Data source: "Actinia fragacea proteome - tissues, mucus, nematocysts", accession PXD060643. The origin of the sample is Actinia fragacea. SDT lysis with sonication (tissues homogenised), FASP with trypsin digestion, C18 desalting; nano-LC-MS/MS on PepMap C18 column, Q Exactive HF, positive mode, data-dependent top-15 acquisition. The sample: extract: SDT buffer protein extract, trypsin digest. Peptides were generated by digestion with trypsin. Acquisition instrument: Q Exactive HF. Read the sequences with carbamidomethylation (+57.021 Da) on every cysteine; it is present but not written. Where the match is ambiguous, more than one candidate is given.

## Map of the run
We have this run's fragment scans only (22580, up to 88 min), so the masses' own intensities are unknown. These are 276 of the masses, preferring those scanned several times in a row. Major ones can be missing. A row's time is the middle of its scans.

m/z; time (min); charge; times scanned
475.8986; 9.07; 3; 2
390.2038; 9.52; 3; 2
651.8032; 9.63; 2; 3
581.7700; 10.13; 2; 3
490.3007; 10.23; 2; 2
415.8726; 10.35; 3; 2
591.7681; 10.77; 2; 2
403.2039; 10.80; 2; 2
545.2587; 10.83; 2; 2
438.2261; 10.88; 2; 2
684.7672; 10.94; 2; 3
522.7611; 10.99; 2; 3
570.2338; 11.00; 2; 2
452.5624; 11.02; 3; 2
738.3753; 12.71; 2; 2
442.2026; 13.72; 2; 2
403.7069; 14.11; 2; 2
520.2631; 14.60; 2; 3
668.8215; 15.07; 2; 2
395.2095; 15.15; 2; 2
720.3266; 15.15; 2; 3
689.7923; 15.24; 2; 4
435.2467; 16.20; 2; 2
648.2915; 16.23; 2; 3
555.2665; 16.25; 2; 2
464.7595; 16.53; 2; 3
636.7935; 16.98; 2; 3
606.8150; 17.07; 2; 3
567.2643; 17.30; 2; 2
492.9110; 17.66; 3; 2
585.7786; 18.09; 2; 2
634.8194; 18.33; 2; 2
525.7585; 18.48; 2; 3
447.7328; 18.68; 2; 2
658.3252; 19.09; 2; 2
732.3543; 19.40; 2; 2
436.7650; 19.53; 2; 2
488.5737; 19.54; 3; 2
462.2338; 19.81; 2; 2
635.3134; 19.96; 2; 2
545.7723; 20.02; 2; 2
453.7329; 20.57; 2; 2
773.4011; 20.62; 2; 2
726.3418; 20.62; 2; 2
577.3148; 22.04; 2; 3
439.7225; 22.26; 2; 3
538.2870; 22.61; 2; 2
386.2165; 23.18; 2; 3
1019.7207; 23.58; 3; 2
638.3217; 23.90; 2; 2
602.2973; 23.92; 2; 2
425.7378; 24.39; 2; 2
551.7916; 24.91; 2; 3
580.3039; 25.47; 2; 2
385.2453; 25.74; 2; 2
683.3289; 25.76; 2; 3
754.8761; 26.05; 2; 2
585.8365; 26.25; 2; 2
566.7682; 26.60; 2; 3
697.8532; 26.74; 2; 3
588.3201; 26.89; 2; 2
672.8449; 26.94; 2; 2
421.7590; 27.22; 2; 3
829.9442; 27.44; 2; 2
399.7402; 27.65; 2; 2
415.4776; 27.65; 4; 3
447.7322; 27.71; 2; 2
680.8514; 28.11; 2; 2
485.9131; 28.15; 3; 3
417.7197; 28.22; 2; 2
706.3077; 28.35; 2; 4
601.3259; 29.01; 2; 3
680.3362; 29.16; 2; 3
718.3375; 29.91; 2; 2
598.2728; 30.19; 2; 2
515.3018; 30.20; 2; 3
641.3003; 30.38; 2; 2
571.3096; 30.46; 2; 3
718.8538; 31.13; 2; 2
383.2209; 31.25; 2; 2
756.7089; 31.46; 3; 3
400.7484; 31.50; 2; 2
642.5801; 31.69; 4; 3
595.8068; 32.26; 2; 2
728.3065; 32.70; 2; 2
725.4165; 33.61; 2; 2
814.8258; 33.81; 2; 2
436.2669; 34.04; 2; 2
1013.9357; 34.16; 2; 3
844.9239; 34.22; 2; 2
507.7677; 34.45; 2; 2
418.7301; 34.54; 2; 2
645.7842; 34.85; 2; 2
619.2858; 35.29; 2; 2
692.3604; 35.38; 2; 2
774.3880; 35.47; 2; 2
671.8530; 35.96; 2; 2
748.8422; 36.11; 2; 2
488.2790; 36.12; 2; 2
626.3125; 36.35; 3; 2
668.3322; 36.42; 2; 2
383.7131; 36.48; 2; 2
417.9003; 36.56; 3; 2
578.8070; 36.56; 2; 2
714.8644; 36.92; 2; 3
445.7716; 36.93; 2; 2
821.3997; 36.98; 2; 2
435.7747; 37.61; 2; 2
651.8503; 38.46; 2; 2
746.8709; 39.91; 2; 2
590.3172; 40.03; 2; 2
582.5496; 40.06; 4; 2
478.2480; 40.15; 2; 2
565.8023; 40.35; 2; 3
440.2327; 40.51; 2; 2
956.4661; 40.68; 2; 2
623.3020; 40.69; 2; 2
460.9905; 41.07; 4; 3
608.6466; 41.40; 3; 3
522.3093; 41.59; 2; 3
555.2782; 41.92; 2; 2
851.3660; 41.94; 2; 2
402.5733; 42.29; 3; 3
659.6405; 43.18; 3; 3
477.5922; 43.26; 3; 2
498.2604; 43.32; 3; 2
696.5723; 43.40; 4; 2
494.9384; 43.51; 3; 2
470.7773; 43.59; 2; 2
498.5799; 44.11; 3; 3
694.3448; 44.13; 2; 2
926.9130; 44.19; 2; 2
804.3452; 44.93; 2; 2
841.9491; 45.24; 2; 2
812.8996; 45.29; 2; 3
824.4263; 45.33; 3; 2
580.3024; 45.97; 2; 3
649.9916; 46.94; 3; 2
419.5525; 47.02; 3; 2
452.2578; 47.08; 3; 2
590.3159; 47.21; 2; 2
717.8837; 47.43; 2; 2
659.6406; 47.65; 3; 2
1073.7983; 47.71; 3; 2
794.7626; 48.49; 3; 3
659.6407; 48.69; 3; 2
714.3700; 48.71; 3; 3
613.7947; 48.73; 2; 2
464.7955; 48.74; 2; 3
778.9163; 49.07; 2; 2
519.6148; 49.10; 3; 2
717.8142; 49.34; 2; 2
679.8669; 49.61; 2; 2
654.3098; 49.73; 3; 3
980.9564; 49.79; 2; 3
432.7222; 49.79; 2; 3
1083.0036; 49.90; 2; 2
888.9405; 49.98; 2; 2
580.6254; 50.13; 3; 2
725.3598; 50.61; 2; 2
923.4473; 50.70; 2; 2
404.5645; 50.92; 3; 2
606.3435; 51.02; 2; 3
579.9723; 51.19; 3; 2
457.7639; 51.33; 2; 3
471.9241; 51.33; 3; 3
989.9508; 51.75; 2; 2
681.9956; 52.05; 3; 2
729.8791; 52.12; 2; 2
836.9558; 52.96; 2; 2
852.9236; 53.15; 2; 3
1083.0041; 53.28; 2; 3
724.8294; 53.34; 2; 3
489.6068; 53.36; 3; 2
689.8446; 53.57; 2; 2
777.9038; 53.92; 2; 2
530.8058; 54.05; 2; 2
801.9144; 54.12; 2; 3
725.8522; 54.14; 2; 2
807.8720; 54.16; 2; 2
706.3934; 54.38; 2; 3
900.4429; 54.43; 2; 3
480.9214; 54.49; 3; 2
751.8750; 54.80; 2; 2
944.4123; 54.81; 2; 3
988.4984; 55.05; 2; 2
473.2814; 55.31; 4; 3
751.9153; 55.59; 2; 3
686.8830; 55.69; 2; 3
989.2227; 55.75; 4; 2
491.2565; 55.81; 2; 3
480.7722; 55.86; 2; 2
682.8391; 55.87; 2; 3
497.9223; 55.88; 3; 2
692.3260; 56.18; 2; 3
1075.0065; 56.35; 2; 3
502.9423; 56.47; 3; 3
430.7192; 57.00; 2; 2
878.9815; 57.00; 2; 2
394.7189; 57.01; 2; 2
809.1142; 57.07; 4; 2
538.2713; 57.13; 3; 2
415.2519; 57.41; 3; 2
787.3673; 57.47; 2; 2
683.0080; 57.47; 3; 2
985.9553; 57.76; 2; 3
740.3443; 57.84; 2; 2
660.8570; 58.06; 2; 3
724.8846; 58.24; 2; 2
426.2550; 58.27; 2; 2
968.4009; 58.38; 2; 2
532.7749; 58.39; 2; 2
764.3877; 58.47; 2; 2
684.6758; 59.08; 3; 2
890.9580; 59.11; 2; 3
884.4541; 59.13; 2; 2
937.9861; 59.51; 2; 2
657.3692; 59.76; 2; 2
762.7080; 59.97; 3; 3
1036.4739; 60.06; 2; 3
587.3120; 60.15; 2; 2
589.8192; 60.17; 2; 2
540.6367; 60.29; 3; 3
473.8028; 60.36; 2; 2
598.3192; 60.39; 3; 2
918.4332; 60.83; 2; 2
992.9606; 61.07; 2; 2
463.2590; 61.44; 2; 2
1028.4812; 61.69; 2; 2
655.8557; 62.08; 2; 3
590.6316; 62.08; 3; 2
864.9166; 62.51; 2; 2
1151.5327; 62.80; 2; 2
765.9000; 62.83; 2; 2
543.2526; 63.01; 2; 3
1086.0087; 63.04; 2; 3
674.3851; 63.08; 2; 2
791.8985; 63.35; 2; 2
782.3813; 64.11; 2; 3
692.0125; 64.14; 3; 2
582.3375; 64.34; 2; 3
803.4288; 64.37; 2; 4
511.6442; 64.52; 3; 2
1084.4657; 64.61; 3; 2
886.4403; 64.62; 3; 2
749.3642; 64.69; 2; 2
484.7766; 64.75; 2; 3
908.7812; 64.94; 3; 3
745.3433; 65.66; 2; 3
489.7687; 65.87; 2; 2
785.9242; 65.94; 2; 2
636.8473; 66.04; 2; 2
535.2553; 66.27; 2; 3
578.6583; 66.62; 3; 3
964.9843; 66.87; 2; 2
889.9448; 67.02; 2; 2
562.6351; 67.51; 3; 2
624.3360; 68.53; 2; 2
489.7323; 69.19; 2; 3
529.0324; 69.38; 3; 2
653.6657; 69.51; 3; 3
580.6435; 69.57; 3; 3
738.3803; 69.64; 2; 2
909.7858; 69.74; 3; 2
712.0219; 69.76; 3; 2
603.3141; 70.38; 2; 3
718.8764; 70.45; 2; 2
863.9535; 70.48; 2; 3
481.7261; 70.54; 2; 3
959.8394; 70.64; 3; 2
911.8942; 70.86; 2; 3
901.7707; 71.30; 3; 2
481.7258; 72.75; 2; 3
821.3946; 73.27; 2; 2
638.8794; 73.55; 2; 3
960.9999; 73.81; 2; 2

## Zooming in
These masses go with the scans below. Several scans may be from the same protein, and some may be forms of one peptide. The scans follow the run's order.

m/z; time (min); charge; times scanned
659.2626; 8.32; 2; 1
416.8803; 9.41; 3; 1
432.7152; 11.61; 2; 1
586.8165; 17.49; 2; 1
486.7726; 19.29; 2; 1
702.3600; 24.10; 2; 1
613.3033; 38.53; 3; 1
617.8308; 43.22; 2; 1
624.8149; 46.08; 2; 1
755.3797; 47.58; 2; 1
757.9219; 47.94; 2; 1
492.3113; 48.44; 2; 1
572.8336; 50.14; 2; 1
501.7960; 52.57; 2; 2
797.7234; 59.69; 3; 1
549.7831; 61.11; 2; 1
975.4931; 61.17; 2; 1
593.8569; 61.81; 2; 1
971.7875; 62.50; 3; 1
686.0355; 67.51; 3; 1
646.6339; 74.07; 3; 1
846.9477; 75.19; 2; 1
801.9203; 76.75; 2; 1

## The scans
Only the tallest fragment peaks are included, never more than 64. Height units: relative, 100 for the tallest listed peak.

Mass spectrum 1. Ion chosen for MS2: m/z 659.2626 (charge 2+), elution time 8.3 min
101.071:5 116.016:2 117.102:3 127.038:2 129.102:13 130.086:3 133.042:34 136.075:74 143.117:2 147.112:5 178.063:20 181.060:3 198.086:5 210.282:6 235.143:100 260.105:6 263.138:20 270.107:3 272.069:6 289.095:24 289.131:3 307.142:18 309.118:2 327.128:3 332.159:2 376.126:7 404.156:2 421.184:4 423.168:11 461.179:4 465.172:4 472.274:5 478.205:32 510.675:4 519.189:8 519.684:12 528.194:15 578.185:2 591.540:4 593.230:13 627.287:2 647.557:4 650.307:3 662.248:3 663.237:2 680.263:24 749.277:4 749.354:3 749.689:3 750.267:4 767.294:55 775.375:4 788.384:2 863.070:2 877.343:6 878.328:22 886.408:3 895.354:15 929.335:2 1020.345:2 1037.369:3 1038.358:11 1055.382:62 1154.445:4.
Call: YVCQSSDGNCK (confidence 99%)
Protein: CD59 glycoprotein-like (LOC116291007, A0A6P8HMV9, Actinia tenebrosa)
Peak assignments:
- 147.112: y_1 +K
- 307.142: y_2 +C
- 421.184: y_3 +N
- 478.205: y_4 +G
- 593.230: y_5 +D
- 680.263: y_6 +S
- 767.294: y_7 +S
- 895.354: y_8 +Q
- 1055.382: y_9 +C
- 528.194: y_9(2+)
- 1154.445: y_10 +V
- 263.138: b_2 +YV
- 423.168: b_3 +C
- 129.102: y_1-H2O
- 130.086: y_1-NH3
- 289.131: y_2-H2O
- 404.156: y_3-NH3
- 461.179: y_4-NH3
- 662.248: y_6-H2O
- 663.237: y_6-NH3
- 749.277: y_7-H2O
- 750.267: y_7-NH3
- 877.343: y_8-H2O
- 878.328: y_8-NH3
- 1037.369: y_9-H2O
- 1038.358: y_9-NH3
- 519.189: y_9-H2O(2+)
- 519.684: y_9-NH3(2+)
- 235.143: a_2
- 260.105: int(VC)
- 289.095: int(CQ)
- 376.126: int(CQS)
- 101.071: immonium Q
- 133.042: immonium C(cam)
- 136.075: immonium Y

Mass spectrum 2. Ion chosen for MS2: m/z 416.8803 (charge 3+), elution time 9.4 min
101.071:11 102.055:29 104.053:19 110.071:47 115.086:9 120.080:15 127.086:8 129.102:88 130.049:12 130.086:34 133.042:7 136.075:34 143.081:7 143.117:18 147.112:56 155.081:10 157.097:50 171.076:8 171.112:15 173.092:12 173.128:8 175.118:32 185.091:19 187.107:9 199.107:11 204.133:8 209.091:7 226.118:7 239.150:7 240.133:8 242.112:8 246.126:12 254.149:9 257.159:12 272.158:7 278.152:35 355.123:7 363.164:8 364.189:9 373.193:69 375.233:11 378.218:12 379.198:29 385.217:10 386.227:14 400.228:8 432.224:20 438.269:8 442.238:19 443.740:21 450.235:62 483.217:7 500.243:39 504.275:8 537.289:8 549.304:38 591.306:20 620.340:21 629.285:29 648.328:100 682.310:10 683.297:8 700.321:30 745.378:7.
Call: KQQDEAVATMK (confidence 99%)
Protein: N-acetyl-D-glucosamine kinase (LOC116301978, A0A6P8IJX4, Actinia tenebrosa)
Peak assignments:
- 147.112: y_1 +K
- 278.152: y_2 +M
- 379.198: y_3 +T
- 450.235: y_4 +A
- 549.304: y_5 +V
- 620.340: y_6 +A
- 257.159: b_2 +KQ
- 385.217: b_3 +Q
- 500.243: b_4 +D
- 629.285: b_5 +E
- 700.321: b_6 +A
- 129.102: y_1-H2O
- 130.086: y_1-NH3
- 432.224: y_4-H2O
- 239.150: b_2-H2O
- 240.133: b_2-NH3
- 120.080: b_2-H2O(2+)
- 483.217: b_4-NH3
- 242.112: b_4-NH3(2+)
- 682.310: b_6-H2O
- 683.297: b_6-NH3
- 254.149: int(VAT-H2O)
- 272.158: int(VAT)
- 101.071: immonium Q
- 102.055: immonium E
- 104.053: immonium M

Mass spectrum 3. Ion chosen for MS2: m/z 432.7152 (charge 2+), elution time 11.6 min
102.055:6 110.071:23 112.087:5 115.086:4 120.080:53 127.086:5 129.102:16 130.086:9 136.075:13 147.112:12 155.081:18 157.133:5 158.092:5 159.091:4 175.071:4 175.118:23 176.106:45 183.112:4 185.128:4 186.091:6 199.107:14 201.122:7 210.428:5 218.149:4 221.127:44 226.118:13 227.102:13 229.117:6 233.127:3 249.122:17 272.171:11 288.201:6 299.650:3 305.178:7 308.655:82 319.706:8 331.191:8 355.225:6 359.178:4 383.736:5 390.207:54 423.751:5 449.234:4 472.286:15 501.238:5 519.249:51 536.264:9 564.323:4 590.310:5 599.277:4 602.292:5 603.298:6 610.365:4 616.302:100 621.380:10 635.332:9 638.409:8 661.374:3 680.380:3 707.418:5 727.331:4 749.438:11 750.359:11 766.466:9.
Call: FTPEGGTR (confidence 99%)
Protein: Mitochondrial carnitine/acylcarnitine carrier protein-like (LOC116287794, A0A6P8H1T1, Actinia tenebrosa)
Peak assignments:
- 175.118: y_1 +R
- 390.207: y_4 +GGT
- 519.249: y_5 +E
- 616.302: y_6 +P
- 308.655: y_6(2+)
- 359.178: y_7(2+) +T
- 249.122: b_2 +FT
- 158.092: y_1-NH3
- 501.238: y_5-H2O
- 599.277: y_6-NH3
- 299.650: y_6-H2O(2+)
- 221.127: a_2
- 199.107: int(TP)
- 227.102: int(PE)
- 102.055: immonium E
- 112.087: immonium R-NH3
- 120.080: immonium F

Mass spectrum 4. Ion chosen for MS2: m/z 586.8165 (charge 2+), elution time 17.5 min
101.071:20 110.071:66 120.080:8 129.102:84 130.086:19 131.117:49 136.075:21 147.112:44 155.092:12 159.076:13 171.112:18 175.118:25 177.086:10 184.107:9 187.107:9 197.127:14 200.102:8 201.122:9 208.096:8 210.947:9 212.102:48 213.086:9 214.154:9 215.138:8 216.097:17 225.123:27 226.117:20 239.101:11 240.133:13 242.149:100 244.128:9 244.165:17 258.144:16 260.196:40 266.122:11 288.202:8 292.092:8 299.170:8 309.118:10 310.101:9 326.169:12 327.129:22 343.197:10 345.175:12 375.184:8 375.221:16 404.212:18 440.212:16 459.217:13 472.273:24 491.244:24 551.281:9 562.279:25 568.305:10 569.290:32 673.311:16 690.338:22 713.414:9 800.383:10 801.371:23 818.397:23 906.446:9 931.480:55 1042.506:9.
Call: LQIQQASGAEK (confidence 99%)
Protein: Mitochondrial carnitine/acylcarnitine carrier protein-like (LOC116287794, A0A6P8H1T1, Actinia tenebrosa)
Peak assignments:
- 147.112: y_1 +K
- 404.212: y_4 +GAE
- 491.244: y_5 +S
- 562.279: y_6 +A
- 690.338: y_7 +Q
- 818.397: y_8 +Q
- 931.480: y_9 +I
- 242.149: b_2 +LQ
- 129.102: y_1-H2O
- 130.086: y_1-NH3
- 258.144: y_2-H2O
- 673.311: y_7-NH3
- 800.383: y_8-H2O
- 801.371: y_8-NH3
- 1042.506: y_10-NH3
- 225.123: b_2-NH3
- 214.154: a_2
- 216.097: int(ASG)
- 101.071: immonium Q

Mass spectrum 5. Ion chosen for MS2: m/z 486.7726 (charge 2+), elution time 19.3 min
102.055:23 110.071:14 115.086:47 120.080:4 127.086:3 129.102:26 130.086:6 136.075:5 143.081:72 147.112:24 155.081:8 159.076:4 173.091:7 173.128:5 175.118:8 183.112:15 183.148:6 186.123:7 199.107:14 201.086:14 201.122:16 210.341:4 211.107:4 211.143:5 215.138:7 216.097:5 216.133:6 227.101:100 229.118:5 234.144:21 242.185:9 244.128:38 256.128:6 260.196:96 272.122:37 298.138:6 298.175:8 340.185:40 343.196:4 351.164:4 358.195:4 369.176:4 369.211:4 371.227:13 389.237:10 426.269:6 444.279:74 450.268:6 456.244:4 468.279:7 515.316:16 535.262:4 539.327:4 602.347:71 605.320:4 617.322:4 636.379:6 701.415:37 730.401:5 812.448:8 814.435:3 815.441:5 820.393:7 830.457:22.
Call: AAEVSAPLSK (confidence 99%)
Protein: Flotillin-2a-like (LOC116288931, A0A6P8H8U5, Actinia tenebrosa)
Peak assignments:
- 147.112: y_1 +K
- 234.144: y_2 +S
- 444.279: y_4 +PL
- 515.316: y_5 +A
- 602.347: y_6 +S
- 701.415: y_7 +V
- 830.457: y_8 +E
- 143.081: b_2 +AA
- 272.122: b_3 +E
- 129.102: y_1-H2O
- 130.086: y_1-NH3
- 216.133: y_2-H2O
- 426.269: y_4-H2O
- 812.448: y_8-H2O
- 115.086: a_2
- 244.128: a_3
- 159.076: int(SA)
- 173.091: int(AE-CO)
- 173.128: int(LS-CO)
- 183.112: int(LS-H2O)
- 183.148: int(PL-CO)
- 201.086: int(AE)
- 201.122: int(LS)
- 211.107: int(EV-H2O)
- 211.143: int(PL)
- 229.118: int(EV)
- 256.128: int(SAP)
- 298.175: int(PLS)
- 369.211: int(SAPL)
- 102.055: immonium E

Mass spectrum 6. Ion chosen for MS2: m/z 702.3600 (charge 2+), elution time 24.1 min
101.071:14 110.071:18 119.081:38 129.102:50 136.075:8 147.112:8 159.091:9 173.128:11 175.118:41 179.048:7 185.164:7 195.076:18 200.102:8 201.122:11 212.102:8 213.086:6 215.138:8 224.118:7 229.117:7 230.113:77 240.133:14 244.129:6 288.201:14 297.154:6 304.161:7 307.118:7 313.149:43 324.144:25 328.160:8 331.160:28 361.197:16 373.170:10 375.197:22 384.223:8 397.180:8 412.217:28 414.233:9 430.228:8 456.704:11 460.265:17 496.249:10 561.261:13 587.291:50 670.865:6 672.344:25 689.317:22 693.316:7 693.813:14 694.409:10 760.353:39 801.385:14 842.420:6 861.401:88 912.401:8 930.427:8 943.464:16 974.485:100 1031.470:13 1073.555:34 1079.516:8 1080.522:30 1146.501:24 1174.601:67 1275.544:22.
Call: TQTVLTAQADAER (confidence 99%)
Protein: Flotillin-2a-like (LOC116288931, A0A6P8H8U5, Actinia tenebrosa)
Peak assignments:
- 175.118: y_1 +R
- 304.161: y_2 +E
- 375.197: y_3 +A
- 561.261: y_5 +AD
- 689.317: y_6 +Q
- 760.353: y_7 +A
- 861.401: y_8 +T
- 974.485: y_9 +L
- 1073.555: y_10 +V
- 1174.601: y_11 +T
- 230.113: b_2 +TQ
- 331.160: b_3 +T
- 430.228: b_4 +V
- 212.102: b_2-H2O
- 213.086: b_2-NH3
- 313.149: b_3-H2O
- 412.217: b_4-H2O
- 173.128: int(TV-CO)
- 200.102: int(AQ)
- 201.122: int(TV)
- 215.138: int(LT)
- 414.233: int(LTAQ)
- 101.071: immonium Q

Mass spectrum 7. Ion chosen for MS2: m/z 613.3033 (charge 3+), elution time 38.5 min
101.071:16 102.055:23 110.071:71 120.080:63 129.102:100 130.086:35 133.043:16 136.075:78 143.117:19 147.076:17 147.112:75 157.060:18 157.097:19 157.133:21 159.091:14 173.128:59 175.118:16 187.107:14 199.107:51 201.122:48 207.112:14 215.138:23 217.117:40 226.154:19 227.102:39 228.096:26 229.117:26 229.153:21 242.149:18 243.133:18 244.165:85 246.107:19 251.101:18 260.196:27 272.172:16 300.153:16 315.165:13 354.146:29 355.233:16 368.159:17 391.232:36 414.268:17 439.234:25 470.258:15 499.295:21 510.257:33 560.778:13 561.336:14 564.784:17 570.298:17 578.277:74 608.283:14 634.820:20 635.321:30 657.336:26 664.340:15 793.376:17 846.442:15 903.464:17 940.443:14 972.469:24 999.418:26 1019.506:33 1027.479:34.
Call: not identified

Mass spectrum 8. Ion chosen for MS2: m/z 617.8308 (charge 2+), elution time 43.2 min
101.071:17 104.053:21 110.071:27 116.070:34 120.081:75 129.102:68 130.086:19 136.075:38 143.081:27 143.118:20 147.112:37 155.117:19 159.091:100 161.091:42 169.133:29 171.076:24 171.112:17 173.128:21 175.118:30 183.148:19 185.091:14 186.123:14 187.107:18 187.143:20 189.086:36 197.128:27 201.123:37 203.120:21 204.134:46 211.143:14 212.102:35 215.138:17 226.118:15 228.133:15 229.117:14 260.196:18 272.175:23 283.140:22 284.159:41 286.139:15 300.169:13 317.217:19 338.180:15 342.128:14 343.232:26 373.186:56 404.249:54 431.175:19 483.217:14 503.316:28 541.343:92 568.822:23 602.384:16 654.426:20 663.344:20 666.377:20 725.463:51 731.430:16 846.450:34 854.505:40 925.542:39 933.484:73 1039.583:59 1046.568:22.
Call: STLSDEVVSIGK (confidence 99%)
Protein: Tauropine dehydrogenase-like isoform X2 (LOC116298751, A0A6P8ID20, Actinia tenebrosa)
Peak assignments:
- 147.112: y_1 +K
- 204.134: y_2 +G
- 317.217: y_3 +I
- 404.249: y_4 +S
- 503.316: y_5 +V
- 602.384: y_6 +V
- 731.430: y_7 +E
- 846.450: y_8 +D
- 933.484: y_9 +S
- 1046.568: y_10 +L
- 189.086: b_2 +ST
- 129.102: y_1-H2O
- 130.086: y_1-NH3
- 186.123: y_2-H2O
- 187.107: y_2-NH3
- 171.076: b_2-H2O
- 284.159: b_3-H2O
- 161.091: a_2
- 431.175: int(SDEV)

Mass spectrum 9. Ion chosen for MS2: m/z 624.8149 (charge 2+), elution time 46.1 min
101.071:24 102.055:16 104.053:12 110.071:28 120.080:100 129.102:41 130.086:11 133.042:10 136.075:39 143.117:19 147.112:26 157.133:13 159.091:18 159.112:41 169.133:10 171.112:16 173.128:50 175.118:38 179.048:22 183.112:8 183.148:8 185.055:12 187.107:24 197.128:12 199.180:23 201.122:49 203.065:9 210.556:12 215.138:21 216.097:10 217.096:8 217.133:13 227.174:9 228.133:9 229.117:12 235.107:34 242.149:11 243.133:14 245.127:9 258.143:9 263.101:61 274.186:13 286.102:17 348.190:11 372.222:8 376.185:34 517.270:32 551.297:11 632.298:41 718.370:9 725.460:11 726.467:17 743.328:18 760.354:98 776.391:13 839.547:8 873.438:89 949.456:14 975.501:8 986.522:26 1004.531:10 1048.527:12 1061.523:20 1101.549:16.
Call: FDILQDNEVR (confidence 99%)
Protein: Glutaredoxin-3-like (LOC116308978, A0A6P8JCN5, Actinia tenebrosa)
Peak assignments:
- 175.118: y_1 +R
- 274.186: y_2 +V
- 517.270: y_4 +NE
- 632.298: y_5 +D
- 760.354: y_6 +Q
- 873.438: y_7 +L
- 986.522: y_8 +I
- 1101.549: y_9 +D
- 263.101: b_2 +FD
- 376.185: b_3 +I
- 743.328: y_6-NH3
- 235.107: a_2
- 348.190: a_3
- 199.180: int(IL-CO)
- 201.122: int(DI-CO)
- 227.174: int(IL)
- 229.117: int(DI)
- 242.149: int(LQ)
- 101.071: immonium Q
- 102.055: immonium E
- 120.080: immonium F

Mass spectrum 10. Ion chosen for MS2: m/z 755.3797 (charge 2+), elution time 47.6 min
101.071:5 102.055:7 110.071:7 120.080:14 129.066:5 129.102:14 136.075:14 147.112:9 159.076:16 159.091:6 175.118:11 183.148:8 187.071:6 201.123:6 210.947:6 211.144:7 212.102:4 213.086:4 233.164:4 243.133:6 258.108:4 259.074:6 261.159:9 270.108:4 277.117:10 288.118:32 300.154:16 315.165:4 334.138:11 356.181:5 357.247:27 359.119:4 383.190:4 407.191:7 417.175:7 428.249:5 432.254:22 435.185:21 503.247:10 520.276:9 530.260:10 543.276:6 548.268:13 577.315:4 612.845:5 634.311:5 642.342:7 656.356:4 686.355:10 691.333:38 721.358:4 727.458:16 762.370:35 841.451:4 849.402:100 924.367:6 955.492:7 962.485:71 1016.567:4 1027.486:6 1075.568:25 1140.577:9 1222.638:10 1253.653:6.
Call: TGEFLLSAGSDGTVR (confidence 99%)
Protein: Sperm-associated antigen 16 protein-like (LOC116298335, A0A6P8I403, Actinia tenebrosa)
Peak assignments:
- 175.118: y_1 +R
- 432.254: y_4 +GTV
- 634.311: y_6 +SD
- 691.333: y_7 +G
- 762.370: y_8 +A
- 849.402: y_9 +S
- 962.485: y_10 +L
- 1075.568: y_11 +L
- 1222.638: y_12 +F
- 159.076: b_2 +TG
- 288.118: b_3 +E
- 435.185: b_4 +F
- 548.268: b_5 +L
- 270.108: b_3-H2O
- 417.175: b_4-H2O
- 530.260: b_5-H2O
- 407.191: a_4
- 520.276: a_5
- 101.071: int(AG-CO)
- 129.066: int(AG)
- 187.071: int(GE)
- 201.123: int(LS)
- 233.164: int(FL-CO)
- 261.159: int(FL)
- 277.117: int(EF)
- 334.138: int(GEF)
- 102.055: immonium E
- 120.080: immonium F

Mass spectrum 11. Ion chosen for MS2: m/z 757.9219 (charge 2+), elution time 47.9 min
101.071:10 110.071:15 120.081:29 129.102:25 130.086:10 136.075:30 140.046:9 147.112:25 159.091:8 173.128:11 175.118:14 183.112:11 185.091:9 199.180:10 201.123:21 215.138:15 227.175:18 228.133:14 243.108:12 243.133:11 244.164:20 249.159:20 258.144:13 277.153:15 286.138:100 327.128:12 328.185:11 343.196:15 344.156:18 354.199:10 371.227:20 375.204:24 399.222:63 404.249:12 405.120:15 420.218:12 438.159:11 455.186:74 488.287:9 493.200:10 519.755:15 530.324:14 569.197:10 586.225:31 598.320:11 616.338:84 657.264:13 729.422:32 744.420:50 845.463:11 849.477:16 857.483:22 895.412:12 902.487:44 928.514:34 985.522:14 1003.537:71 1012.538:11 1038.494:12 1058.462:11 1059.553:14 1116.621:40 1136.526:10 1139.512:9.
Call: unknown

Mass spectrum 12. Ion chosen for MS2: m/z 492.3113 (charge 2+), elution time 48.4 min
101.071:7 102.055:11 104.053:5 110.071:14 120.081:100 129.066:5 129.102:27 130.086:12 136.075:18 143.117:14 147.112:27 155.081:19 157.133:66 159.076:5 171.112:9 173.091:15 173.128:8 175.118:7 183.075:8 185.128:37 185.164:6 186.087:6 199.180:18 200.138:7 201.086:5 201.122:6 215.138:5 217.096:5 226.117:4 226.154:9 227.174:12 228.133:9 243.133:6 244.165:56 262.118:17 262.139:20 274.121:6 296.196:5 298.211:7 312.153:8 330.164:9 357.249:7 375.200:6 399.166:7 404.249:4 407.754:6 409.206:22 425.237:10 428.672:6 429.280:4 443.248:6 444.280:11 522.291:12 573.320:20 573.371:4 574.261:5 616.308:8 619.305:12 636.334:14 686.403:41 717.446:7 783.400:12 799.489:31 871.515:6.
Call: ALILESLPK (confidence 99%)
Protein: Flotillin-2a-like (LOC116288931, A0A6P8H8U5, Actinia tenebrosa)
Peak assignments:
- 147.112: y_1 +K
- 244.165: y_2 +P
- 357.249: y_3 +L
- 444.280: y_4 +S
- 573.320: y_5 +E
- 686.403: y_6 +L
- 799.489: y_7 +I
- 185.128: b_2 +AL
- 298.211: b_3 +I
- 129.102: y_1-H2O
- 130.086: y_1-NH3
- 226.154: y_2-H2O
- 157.133: a_2
- 312.153: int(LES-H2O)
- 330.164: int(LES)
- 443.248: int(ILES)
- 102.055: immonium E

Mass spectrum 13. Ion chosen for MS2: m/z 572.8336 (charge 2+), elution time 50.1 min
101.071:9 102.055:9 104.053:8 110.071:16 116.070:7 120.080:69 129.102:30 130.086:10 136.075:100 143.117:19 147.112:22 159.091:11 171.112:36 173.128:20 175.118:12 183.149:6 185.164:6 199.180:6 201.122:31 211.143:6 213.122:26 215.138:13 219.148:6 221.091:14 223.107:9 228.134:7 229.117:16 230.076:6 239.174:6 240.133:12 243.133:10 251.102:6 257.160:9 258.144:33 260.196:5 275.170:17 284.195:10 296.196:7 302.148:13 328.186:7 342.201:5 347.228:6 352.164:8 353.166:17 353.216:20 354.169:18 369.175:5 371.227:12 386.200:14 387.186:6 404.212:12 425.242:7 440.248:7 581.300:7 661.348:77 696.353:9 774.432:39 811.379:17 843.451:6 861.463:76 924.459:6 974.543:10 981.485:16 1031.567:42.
Call: LGLSLSGLEQK (confidence 99%)
Protein: N-acetyl-D-glucosamine kinase (LOC116301978, A0A6P8IJX4, Actinia tenebrosa)
Peak assignments:
- 147.112: y_1 +K
- 275.170: y_2 +Q
- 404.212: y_3 +E
- 661.348: y_6 +SGL
- 774.432: y_7 +L
- 861.463: y_8 +S
- 974.543: y_9 +L
- 1031.567: y_10 +G
- 171.112: b_2 +LG
- 284.195: b_3 +L
- 371.227: b_4 +S
- 129.102: y_1-H2O
- 130.086: y_1-NH3
- 257.160: y_2-H2O
- 258.144: y_2-NH3
- 386.200: y_3-H2O
- 387.186: y_3-NH3
- 843.451: y_8-H2O
- 353.216: b_4-H2O
- 143.117: a_2
- 173.128: int(LS-CO)
- 201.122: int(LS)
- 215.138: int(LE-CO)
- 243.133: int(LE)
- 101.071: immonium Q
- 102.055: immonium E

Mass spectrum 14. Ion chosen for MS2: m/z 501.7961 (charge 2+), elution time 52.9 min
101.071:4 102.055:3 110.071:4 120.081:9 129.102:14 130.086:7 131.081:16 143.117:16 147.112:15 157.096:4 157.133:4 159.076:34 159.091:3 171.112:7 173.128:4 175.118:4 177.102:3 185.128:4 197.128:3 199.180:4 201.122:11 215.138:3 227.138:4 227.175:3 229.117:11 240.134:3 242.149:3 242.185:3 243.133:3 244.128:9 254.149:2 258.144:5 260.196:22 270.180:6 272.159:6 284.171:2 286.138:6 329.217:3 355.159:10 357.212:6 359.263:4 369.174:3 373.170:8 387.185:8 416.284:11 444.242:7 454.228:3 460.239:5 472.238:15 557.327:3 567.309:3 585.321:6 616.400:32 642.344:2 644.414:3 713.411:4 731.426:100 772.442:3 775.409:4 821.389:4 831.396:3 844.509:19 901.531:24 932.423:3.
Call: TGIDLSGVLK (confidence 99%)
Protein: Flotillin-2a-like (LOC116288931, A0A6P8H8U5, Actinia tenebrosa)
Peak assignments:
- 147.112: y_1 +K
- 260.196: y_2 +L
- 359.263: y_3 +V
- 416.284: y_4 +G
- 616.400: y_6 +LS
- 731.426: y_7 +D
- 844.509: y_8 +I
- 901.531: y_9 +G
- 159.076: b_2 +TG
- 272.159: b_3 +I
- 387.185: b_4 +D
- 129.102: y_1-H2O
- 130.086: y_1-NH3
- 242.185: y_2-H2O
- 713.411: y_7-H2O
- 357.212: y_7-H2O(2+)
- 254.149: b_3-H2O
- 369.174: b_4-H2O
- 131.081: a_2
- 143.117: int(GI-CO)
- 157.096: int(GV)
- 171.112: int(GI)
- 173.128: int(LS-CO)
- 201.122: int(LS)
- 229.117: int(ID)
- 240.134: int(LSG-H2O)
- 244.128: int(SGV)
- 258.144: int(LSG)
- 270.180: int(GVL)
- 286.138: int(GID)
- 373.170: int(DLSG)

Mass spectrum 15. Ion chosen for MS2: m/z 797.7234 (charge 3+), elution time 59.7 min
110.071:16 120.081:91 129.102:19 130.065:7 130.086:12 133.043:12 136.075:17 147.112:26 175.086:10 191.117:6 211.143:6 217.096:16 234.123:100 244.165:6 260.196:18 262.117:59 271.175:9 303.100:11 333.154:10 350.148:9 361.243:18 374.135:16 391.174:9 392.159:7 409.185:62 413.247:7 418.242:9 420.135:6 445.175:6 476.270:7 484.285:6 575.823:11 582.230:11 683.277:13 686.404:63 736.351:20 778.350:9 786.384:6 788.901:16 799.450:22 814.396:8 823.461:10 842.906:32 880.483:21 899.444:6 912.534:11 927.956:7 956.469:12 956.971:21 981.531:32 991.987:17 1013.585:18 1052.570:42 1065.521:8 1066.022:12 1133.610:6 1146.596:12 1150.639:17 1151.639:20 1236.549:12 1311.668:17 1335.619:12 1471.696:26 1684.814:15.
Call: NFFAGGIGGVCCVATGHPLDTIK (confidence 99%)
Protein: Mitochondrial carnitine/acylcarnitine carrier protein-like (LOC116287794, A0A6P8H1T1, Actinia tenebrosa)
Peak assignments:
- 147.112: y_1 +K
- 260.196: y_2 +I
- 361.243: y_3 +T
- 476.270: y_4 +D
- 686.404: y_6 +PL
- 823.461: y_7 +H
- 880.483: y_8 +G
- 981.531: y_9 +T
- 1052.570: y_10 +A
- 1151.639: y_11 +V
- 1311.668: y_12 +C
- 1471.696: y_13 +C
- 736.351: y_13(2+)
- 814.396: y_15(2+) +GV
- 1684.814: y_16 +G
- 842.906: y_16(2+)
- 899.444: y_17(2+) +I
- 927.956: y_18(2+) +G
- 956.469: y_19(2+) +G
- 991.987: y_20(2+) +A
- 1065.521: y_21(2+) +F
- 262.117: b_2 +NF
- 409.185: b_3 +F
- 129.102: y_1-H2O
- 130.086: y_1-NH3
- 391.174: b_3-H2O
- 392.159: b_3-NH3
- 234.123: a_2
- 211.143: int(PL)
- 333.154: int(FAGG)
- 420.135: int(VCC)
- 110.071: immonium H
- 120.081: immonium F
- 133.043: immonium C(cam)
- 956.971: y_19(2+) iso1
- 1066.022: y_21(2+) iso1

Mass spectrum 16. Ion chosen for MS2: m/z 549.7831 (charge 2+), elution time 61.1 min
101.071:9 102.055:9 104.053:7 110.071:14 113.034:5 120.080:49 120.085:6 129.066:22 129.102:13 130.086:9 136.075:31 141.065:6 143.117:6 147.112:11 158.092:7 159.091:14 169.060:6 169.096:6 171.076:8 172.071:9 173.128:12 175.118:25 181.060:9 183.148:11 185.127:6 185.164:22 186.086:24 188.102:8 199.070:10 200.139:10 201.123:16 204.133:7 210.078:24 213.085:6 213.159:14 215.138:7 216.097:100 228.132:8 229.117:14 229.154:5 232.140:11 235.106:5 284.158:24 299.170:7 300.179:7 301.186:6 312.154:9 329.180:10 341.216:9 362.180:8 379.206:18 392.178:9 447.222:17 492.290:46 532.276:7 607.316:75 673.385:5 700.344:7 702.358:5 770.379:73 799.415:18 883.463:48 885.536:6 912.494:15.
Call: TNLYDLFGR (confidence 99%)
Protein: Uncharacterized protein LOC116308747 (LOC116308747, A0A6P8J5U4, Actinia tenebrosa)
Peak assignments:
- 175.118: y_1 +R
- 232.140: y_2 +G
- 379.206: y_3 +F
- 492.290: y_4 +L
- 607.316: y_5 +D
- 770.379: y_6 +Y
- 883.463: y_7 +L
- 216.097: b_2 +TN
- 329.180: b_3 +L
- 158.092: y_1-NH3
- 362.180: y_3-NH3
- 199.070: b_2-NH3
- 312.154: b_3-NH3
- 188.102: a_2
- 301.186: a_3
- 200.139: int(NL-CO)
- 201.123: int(DL-CO)
- 228.132: int(NL)
- 229.117: int(DL)
- 392.178: int(LYD)
- 120.080: immonium F
- 136.075: immonium Y

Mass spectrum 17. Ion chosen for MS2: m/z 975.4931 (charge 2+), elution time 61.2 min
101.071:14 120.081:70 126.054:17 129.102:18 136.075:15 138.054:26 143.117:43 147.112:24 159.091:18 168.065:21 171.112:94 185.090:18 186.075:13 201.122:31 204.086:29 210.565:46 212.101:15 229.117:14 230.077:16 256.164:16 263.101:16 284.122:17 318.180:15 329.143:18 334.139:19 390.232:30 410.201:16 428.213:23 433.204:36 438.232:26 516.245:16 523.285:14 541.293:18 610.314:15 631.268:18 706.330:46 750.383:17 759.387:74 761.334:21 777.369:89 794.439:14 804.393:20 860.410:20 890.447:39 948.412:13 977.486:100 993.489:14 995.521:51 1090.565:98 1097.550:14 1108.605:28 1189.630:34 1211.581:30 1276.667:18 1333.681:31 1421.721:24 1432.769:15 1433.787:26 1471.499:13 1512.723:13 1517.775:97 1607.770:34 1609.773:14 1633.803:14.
Call: VAFDPSGSVLSIASNDGSVK (confidence 99%)
Protein: Sperm-associated antigen 16 protein-like (LOC116298335, A0A6P8I403, Actinia tenebrosa)
Peak assignments:
- 147.112: y_1 +K
- 390.232: y_4 +GSV
- 706.330: y_7 +SND
- 777.369: y_8 +A
- 890.447: y_9 +I
- 977.486: y_10 +S
- 1090.565: y_11 +L
- 1189.630: y_12 +V
- 1276.667: y_13 +S
- 1333.681: y_14 +G
- 1517.775: y_16 +PS
- 759.387: y_16(2+)
- 171.112: b_2 +VA
- 318.180: b_3 +F
- 433.204: b_4 +D
- 761.334: b_8
- 860.410: b_9 +V
- 129.102: y_1-H2O
- 750.383: y_16-H2O(2+)
- 143.117: a_2
- 185.090: int(PS)
- 201.122: int(LS)
- 230.077: int(ND)
- 263.101: int(FD)
- 329.143: int(PSGS)
- 334.139: int(AFD)
- 428.213: int(PSGSV)
- 541.293: int(PSGSVL)
- 120.081: immonium F

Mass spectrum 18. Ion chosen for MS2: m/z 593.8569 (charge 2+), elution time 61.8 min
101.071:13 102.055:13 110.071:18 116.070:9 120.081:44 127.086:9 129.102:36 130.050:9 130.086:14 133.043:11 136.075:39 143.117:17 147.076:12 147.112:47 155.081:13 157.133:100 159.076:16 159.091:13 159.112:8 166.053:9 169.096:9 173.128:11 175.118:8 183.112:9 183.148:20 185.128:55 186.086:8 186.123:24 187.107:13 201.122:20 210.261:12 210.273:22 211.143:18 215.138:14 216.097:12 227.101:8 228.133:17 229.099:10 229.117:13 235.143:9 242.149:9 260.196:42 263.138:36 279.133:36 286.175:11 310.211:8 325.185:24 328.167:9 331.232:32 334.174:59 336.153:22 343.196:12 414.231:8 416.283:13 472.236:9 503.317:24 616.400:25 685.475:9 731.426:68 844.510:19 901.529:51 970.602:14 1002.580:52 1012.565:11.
Relative to scan 14, the neutral mass is about 184.12 Da heavier. Shared peaks include that scan's y_1, y_2, y_4, y_6, y_7, y_8 and y_9. Moved by the same mass: scan 14's b_2 to 343.196 (b_4 here).
Call: ALTGIDLSGVLK (confidence 99%)
Protein: Flotillin-2a-like (LOC116288931, A0A6P8H8U5, Actinia tenebrosa)
Peak assignments:
- 147.112: y_1 +K
- 260.196: y_2 +L
- 416.283: y_4 +GV
- 503.317: y_5 +S
- 616.400: y_6 +L
- 731.426: y_7 +D
- 844.510: y_8 +I
- 901.529: y_9 +G
- 1002.580: y_10 +T
- 185.128: b_2 +AL
- 286.175: b_3 +T
- 343.196: b_4 +G
- 129.102: y_1-H2O
- 130.086: y_1-NH3
- 325.185: b_4-H2O
- 157.133: a_2
- 159.076: int(TG)
- 173.128: int(LS-CO)
- 183.112: int(LS-H2O)
- 201.122: int(LS)
- 215.138: int(LT)
- 229.117: int(ID)

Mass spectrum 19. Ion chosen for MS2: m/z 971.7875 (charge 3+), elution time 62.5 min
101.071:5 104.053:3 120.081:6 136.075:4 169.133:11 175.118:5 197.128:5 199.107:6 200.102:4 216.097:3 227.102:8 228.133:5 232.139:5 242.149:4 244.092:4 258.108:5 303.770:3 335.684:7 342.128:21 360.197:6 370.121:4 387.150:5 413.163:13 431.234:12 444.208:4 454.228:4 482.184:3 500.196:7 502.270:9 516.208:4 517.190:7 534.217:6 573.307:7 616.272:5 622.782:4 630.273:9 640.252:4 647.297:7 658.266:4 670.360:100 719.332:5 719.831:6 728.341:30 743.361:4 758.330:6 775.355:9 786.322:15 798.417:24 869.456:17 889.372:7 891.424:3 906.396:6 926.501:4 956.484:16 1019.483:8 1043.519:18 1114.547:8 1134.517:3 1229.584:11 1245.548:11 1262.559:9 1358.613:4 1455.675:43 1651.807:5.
Call: QEEFIQMLNEPVPEDASSAQPAAAQGR (confidence 90%)
Protein: UV excision repair protein RAD23 (LOC116298505, A0A6P8I2V1, Actinia tenebrosa)
Peak assignments:
- 175.118: y_1 +R
- 232.139: y_2 +G
- 360.197: y_3 +Q
- 431.234: y_4 +A
- 502.270: y_5 +A
- 573.307: y_6 +A
- 670.360: y_7 +P
- 335.684: y_7(2+)
- 798.417: y_8 +Q
- 869.456: y_9 +A
- 956.484: y_10 +S
- 1043.519: y_11 +S
- 1114.547: y_12 +A
- 1229.584: y_13 +D
- 1358.613: y_14 +E
- 1455.675: y_15 +P
- 728.341: y_15(2+)
- 1651.807: y_17 +PV
- 258.108: b_2 +QE
- 387.150: b_3 +E
- 534.217: b_4 +F
- 647.297: b_5 +I
- 775.355: b_6 +Q
- 906.396: b_7 +M
- 1019.483: b_8 +L
- 1262.559: b_10 +NE
- 719.332: y_15-H2O(2+)
- 719.831: y_15-NH3(2+)
- 370.121: b_3-NH3
- 516.208: b_4-H2O
- 517.190: b_4-NH3
- 630.273: b_5-NH3
- 758.330: b_6-NH3
- 889.372: b_7-NH3
- 1245.548: b_10-NH3
- 101.071: a_1
- 169.133: int(PV-CO)
- 197.128: int(PV)
- 199.107: int(EP-CO)
- 200.102: int(AQ)
- 216.097: int(NE-CO)
- 227.102: int(EP)
- 228.133: int(LN)
- 242.149: int(IQ)
- 244.092: int(NE)
- 342.128: int(PED)
- 413.163: int(PEDA)
- 454.228: int(LNEP)
- 500.196: int(PEDAS)
- 104.053: immonium M
- 120.081: immonium F

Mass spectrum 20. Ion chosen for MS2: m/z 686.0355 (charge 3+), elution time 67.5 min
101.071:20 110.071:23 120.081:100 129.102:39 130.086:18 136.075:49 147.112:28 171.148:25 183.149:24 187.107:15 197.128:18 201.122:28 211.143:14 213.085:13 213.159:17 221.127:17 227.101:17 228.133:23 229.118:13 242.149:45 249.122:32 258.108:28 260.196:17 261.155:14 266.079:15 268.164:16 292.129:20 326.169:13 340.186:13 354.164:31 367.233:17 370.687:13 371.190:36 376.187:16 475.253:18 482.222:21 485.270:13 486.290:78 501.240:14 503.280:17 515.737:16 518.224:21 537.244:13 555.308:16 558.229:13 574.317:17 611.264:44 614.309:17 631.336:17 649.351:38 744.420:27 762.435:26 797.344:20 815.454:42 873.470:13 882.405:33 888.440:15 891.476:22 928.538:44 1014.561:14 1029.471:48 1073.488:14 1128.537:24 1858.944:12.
Call: YQEHPINFVLALQELNK (confidence 99%)
Protein: Signal transducer and activator of transcription (LOC116286281, A0A6P8H7A5, Actinia tenebrosa)
Peak assignments:
- 147.112: y_1 +K
- 261.155: y_2 +N
- 503.280: y_4 +EL
- 631.336: y_5 +Q
- 744.420: y_6 +L
- 815.454: y_7 +A
- 928.538: y_8 +L
- 292.129: b_2 +YQ
- 558.229: b_4 +EH
- 882.405: b_7 +PIN
- 1029.471: b_8 +F
- 1128.537: b_9 +V
- 129.102: y_1-H2O
- 130.086: y_1-NH3
- 485.270: y_4-H2O
- 614.309: y_5-NH3
- 371.190: int(LQE)
- 101.071: immonium Q
- 110.071: immonium H
- 120.081: immonium F
- 136.075: immonium Y

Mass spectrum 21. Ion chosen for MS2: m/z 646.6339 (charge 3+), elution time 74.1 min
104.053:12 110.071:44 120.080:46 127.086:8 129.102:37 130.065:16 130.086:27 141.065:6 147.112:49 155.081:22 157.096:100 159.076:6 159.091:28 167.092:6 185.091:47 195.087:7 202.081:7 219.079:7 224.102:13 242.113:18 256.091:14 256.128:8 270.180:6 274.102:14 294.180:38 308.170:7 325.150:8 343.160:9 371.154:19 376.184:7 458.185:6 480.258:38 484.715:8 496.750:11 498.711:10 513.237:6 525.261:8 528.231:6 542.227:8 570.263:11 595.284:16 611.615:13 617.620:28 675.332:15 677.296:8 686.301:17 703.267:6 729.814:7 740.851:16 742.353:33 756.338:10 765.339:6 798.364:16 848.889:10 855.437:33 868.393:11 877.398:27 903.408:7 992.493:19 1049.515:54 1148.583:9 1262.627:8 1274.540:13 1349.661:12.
Call: SPGTDMSNVGHLFDWFK (confidence 99%)
Protein: Tauropine dehydrogenase-like isoform X2 (LOC116298751, A0A6P8ID20, Actinia tenebrosa)
Peak assignments:
- 147.112: y_1 +K
- 294.180: y_2 +F
- 480.258: y_3 +W
- 595.284: y_4 +D
- 742.353: y_5 +F
- 855.437: y_6 +L
- 992.493: y_7 +H
- 496.750: y_7(2+)
- 1049.515: y_8 +G
- 525.261: y_8(2+)
- 1148.583: y_9 +V
- 1262.627: y_10 +N
- 1349.661: y_11 +S
- 675.332: y_11(2+)
- 740.851: y_12(2+) +M
- 798.364: y_13(2+) +D
- 848.889: y_14(2+) +T
- 877.398: y_15(2+) +G
- 617.620: y_16(3+) +P
- 185.091: b_2 +SP
- 242.113: b_3 +G
- 343.160: b_4 +T
- 458.185: b_5 +D
- 542.227: b_11(2+)
- 729.814: b_14(2+) +LFD
- 129.102: y_1-H2O
- 130.086: y_1-NH3
- 868.393: y_15-H2O(2+)
- 224.102: b_3-H2O
- 325.150: b_4-H2O
- 157.096: a_2
- 127.086: int(PG-CO)
- 141.065: int(GT-H2O)
- 155.081: int(PG)
- 159.076: int(GT)
- 167.092: int(GH-CO)
- 195.087: int(GH)
- 202.081: int(SN)
- 219.079: int(MS)
- 256.091: int(GTD-H2O)
- 256.128: int(PGT)
- 274.102: int(GTD)
- 308.170: int(GHL)
- 371.154: int(PGTD)
- 376.184: int(LFD)
- 104.053: immonium M
- 110.071: immonium H
- 120.080: immonium F
- 159.091: immonium W

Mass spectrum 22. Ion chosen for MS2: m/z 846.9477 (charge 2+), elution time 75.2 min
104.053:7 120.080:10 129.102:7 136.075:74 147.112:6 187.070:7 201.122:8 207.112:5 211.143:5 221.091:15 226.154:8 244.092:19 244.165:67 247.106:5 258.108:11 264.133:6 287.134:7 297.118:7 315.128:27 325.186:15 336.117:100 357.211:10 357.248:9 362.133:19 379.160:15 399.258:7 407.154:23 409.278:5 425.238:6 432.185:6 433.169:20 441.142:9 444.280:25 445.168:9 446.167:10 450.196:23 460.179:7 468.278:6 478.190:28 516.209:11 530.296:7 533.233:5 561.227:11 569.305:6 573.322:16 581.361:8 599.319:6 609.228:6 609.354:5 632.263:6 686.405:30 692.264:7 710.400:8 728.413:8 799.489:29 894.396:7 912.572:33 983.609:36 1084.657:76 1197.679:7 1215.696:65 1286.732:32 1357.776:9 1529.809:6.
Relative to scan 12, the neutral mass is about 709.27 Da heavier. Shared peaks include scan 12's y_1, y_2, y_3, y_4, y_5, y_6 and y_7. Moved by the same mass: that scan's b_2 to 894.396 (b_9 here).
Call: YGDAAMTALILESLPK (confidence 99%)
Protein: Flotillin-2a-like (LOC116288931, A0A6P8H8U5, Actinia tenebrosa)
Peak assignments:
- 147.112: y_1 +K
- 244.165: y_2 +P
- 357.248: y_3 +L
- 444.280: y_4 +S
- 573.322: y_5 +E
- 686.405: y_6 +L
- 799.489: y_7 +I
- 912.572: y_8 +L
- 983.609: y_9 +A
- 1084.657: y_10 +T
- 1215.696: y_11 +M
- 1286.732: y_12 +A
- 1357.776: y_13 +A
- 1529.809: y_15 +GD
- 221.091: b_2 +YG
- 336.117: b_3 +D
- 407.154: b_4 +A
- 478.190: b_5 +A
- 609.228: b_6 +M
- 894.396: b_9 +TAL
- 129.102: y_1-H2O
- 226.154: y_2-H2O
- 1197.679: y_11-H2O
- 460.179: b_5-H2O
- 692.264: b_7-H2O
- 379.160: a_4
- 450.196: a_5
- 187.070: int(DA)
- 201.122: int(SL)
- 211.143: int(LP)
- 244.092: int(GDA)
- 258.108: int(DAA)
- 315.128: int(GDAA)
- 399.258: int(TALI)
- 104.053: immonium M
- 136.075: immonium Y

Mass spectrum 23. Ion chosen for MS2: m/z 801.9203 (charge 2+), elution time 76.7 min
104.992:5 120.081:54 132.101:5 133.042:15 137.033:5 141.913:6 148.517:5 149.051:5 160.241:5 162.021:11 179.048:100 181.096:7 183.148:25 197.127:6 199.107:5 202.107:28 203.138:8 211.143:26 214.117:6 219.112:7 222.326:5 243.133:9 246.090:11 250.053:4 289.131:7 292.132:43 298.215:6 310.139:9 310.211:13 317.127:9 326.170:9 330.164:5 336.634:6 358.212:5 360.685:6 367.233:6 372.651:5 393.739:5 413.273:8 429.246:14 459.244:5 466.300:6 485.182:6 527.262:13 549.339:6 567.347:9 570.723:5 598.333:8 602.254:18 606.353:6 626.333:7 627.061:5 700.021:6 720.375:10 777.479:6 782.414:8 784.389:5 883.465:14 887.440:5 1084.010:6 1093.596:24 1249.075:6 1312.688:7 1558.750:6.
Call: GMGAPIVGVTPIFAIC (confidence 99%)
Protein: Mitochondrial carnitine/acylcarnitine carrier protein-like (LOC116287794, A0A6P8H1T1, Actinia tenebrosa)
Peak assignments:
- 179.048: y_1 +C
- 292.132: y_2 +I
- 720.375: y_6
- 246.090: b_3 +GMG
- 317.127: b_4 +A
- 527.262: b_6 +PI
- 626.333: b_7 +V
- 782.414: b_9 +GV
- 883.465: b_10 +T
- 1093.596: b_12 +PI
- 289.131: a_4
- 598.333: a_7
- 181.096: int(TP-H2O)
- 183.148: int(PI-CO)
- 199.107: int(TP)
- 211.143: int(PI)
- 219.112: int(FA)
- 310.211: int(PIV)
- 358.212: int(PIF)
- 367.233: int(PIVG)
- 429.246: int(PIFA)
- 466.300: int(PIVGV)
- 567.347: int(PIVGVT)
- 120.081: immonium F
- 133.042: immonium C(cam)

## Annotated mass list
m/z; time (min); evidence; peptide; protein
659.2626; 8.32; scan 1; YVCQSSDGNCK; CD59 glycoprotein-like (A0A6P8HMV9)
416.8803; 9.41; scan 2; KQQDEAVATMK; N-acetyl-D-glucosamine kinase (A0A6P8IJX4)
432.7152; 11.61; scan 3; FTPEGGTR; Mitochondrial carnitine/acylcarnitine carrier protein-like (A0A6P8H1T1)
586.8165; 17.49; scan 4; LQIQQASGAEK; Mitochondrial carnitine/acylcarnitine carrier protein-like (A0A6P8H1T1)
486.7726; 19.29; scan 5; AAEVSAPLSK; Flotillin-2a-like (A0A6P8H8U5)
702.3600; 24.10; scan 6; TQTVLTAQADAER; Flotillin-2a-like (A0A6P8H8U5)
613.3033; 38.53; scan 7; unknown; -
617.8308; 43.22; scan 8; STLSDEVVSIGK; Tauropine dehydrogenase-like isoform X2 (A0A6P8ID20)
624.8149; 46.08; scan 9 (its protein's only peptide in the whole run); FDILQDNEVR; Glutaredoxin-3-like (A0A6P8JCN5) (rests on one peptide)
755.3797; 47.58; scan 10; TGEFLLSAGSDGTVR; Sperm-associated antigen 16 protein-like (A0A6P8I403)
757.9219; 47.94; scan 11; unknown; -
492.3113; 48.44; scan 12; ALILESLPK; Flotillin-2a-like (A0A6P8H8U5)
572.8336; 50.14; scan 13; LGLSLSGLEQK; N-acetyl-D-glucosamine kinase (A0A6P8IJX4)
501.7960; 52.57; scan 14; TGIDLSGVLK; Flotillin-2a-like (A0A6P8H8U5)
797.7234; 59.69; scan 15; NFFAGGIGGVCCVATGHPLDTIK; Mitochondrial carnitine/acylcarnitine carrier protein-like (A0A6P8H1T1)
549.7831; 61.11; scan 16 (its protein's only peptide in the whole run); TNLYDLFGR; Uncharacterized protein LOC116308747 (A0A6P8J5U4) (rests on one peptide)
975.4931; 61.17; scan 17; VAFDPSGSVLSIASNDGSVK; Sperm-associated antigen 16 protein-like (A0A6P8I403)
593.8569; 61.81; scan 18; ALTGIDLSGVLK; Flotillin-2a-like (A0A6P8H8U5)
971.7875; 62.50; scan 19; QEEFIQMLNEPVPEDASSAQPAAAQGR; UV excision repair protein RAD23 (A0A6P8I2V1)
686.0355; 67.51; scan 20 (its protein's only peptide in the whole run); YQEHPINFVLALQELNK; Signal transducer and activator of transcription (A0A6P8H7A5) (rests on one peptide)
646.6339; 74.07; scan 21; SPGTDMSNVGHLFDWFK; Tauropine dehydrogenase-like isoform X2 (A0A6P8ID20)
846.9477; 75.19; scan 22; YGDAAMTALILESLPK; Flotillin-2a-like (A0A6P8H8U5)
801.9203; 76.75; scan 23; GMGAPIVGVTPIFAIC; Mitochondrial carnitine/acylcarnitine carrier protein-like (A0A6P8H1T1)

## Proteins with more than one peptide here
- Scans 2 and 13: 2 peptides of N-acetyl-D-glucosamine kinase (LOC116301978, A0A6P8IJX4, Actinia tenebrosa). These scans cover residues 75-96 of its 344 residues.
- Scans 3, 4, 15 and 23: 4 peptides of Mitochondrial carnitine/acylcarnitine carrier protein-like (LOC116287794, A0A6P8H1T1, Actinia tenebrosa). These scans cover residues 27-49, 88-103, 152-162 and 212-219 of its 316 residues.
- Scans 5, 6, 12, 14, 18 and 22: 6 peptides of Flotillin-2a-like (LOC116288931, A0A6P8H8U5, Actinia tenebrosa). These scans cover residues 306-318, 351-366, 368-377 and 408-419 of its 427 residues.
- Scans 8 and 21: 2 peptides of Tauropine dehydrogenase-like isoform X2 (LOC116298751, A0A6P8ID20, Actinia tenebrosa). These scans cover residues 252-263 and 269-285 of its 403 residues.
- Scans 10 and 17: 2 peptides of Sperm-associated antigen 16 protein-like (LOC116298335, A0A6P8I403, Actinia tenebrosa). These scans cover residues 534-553 and 580-594 of its 597 residues.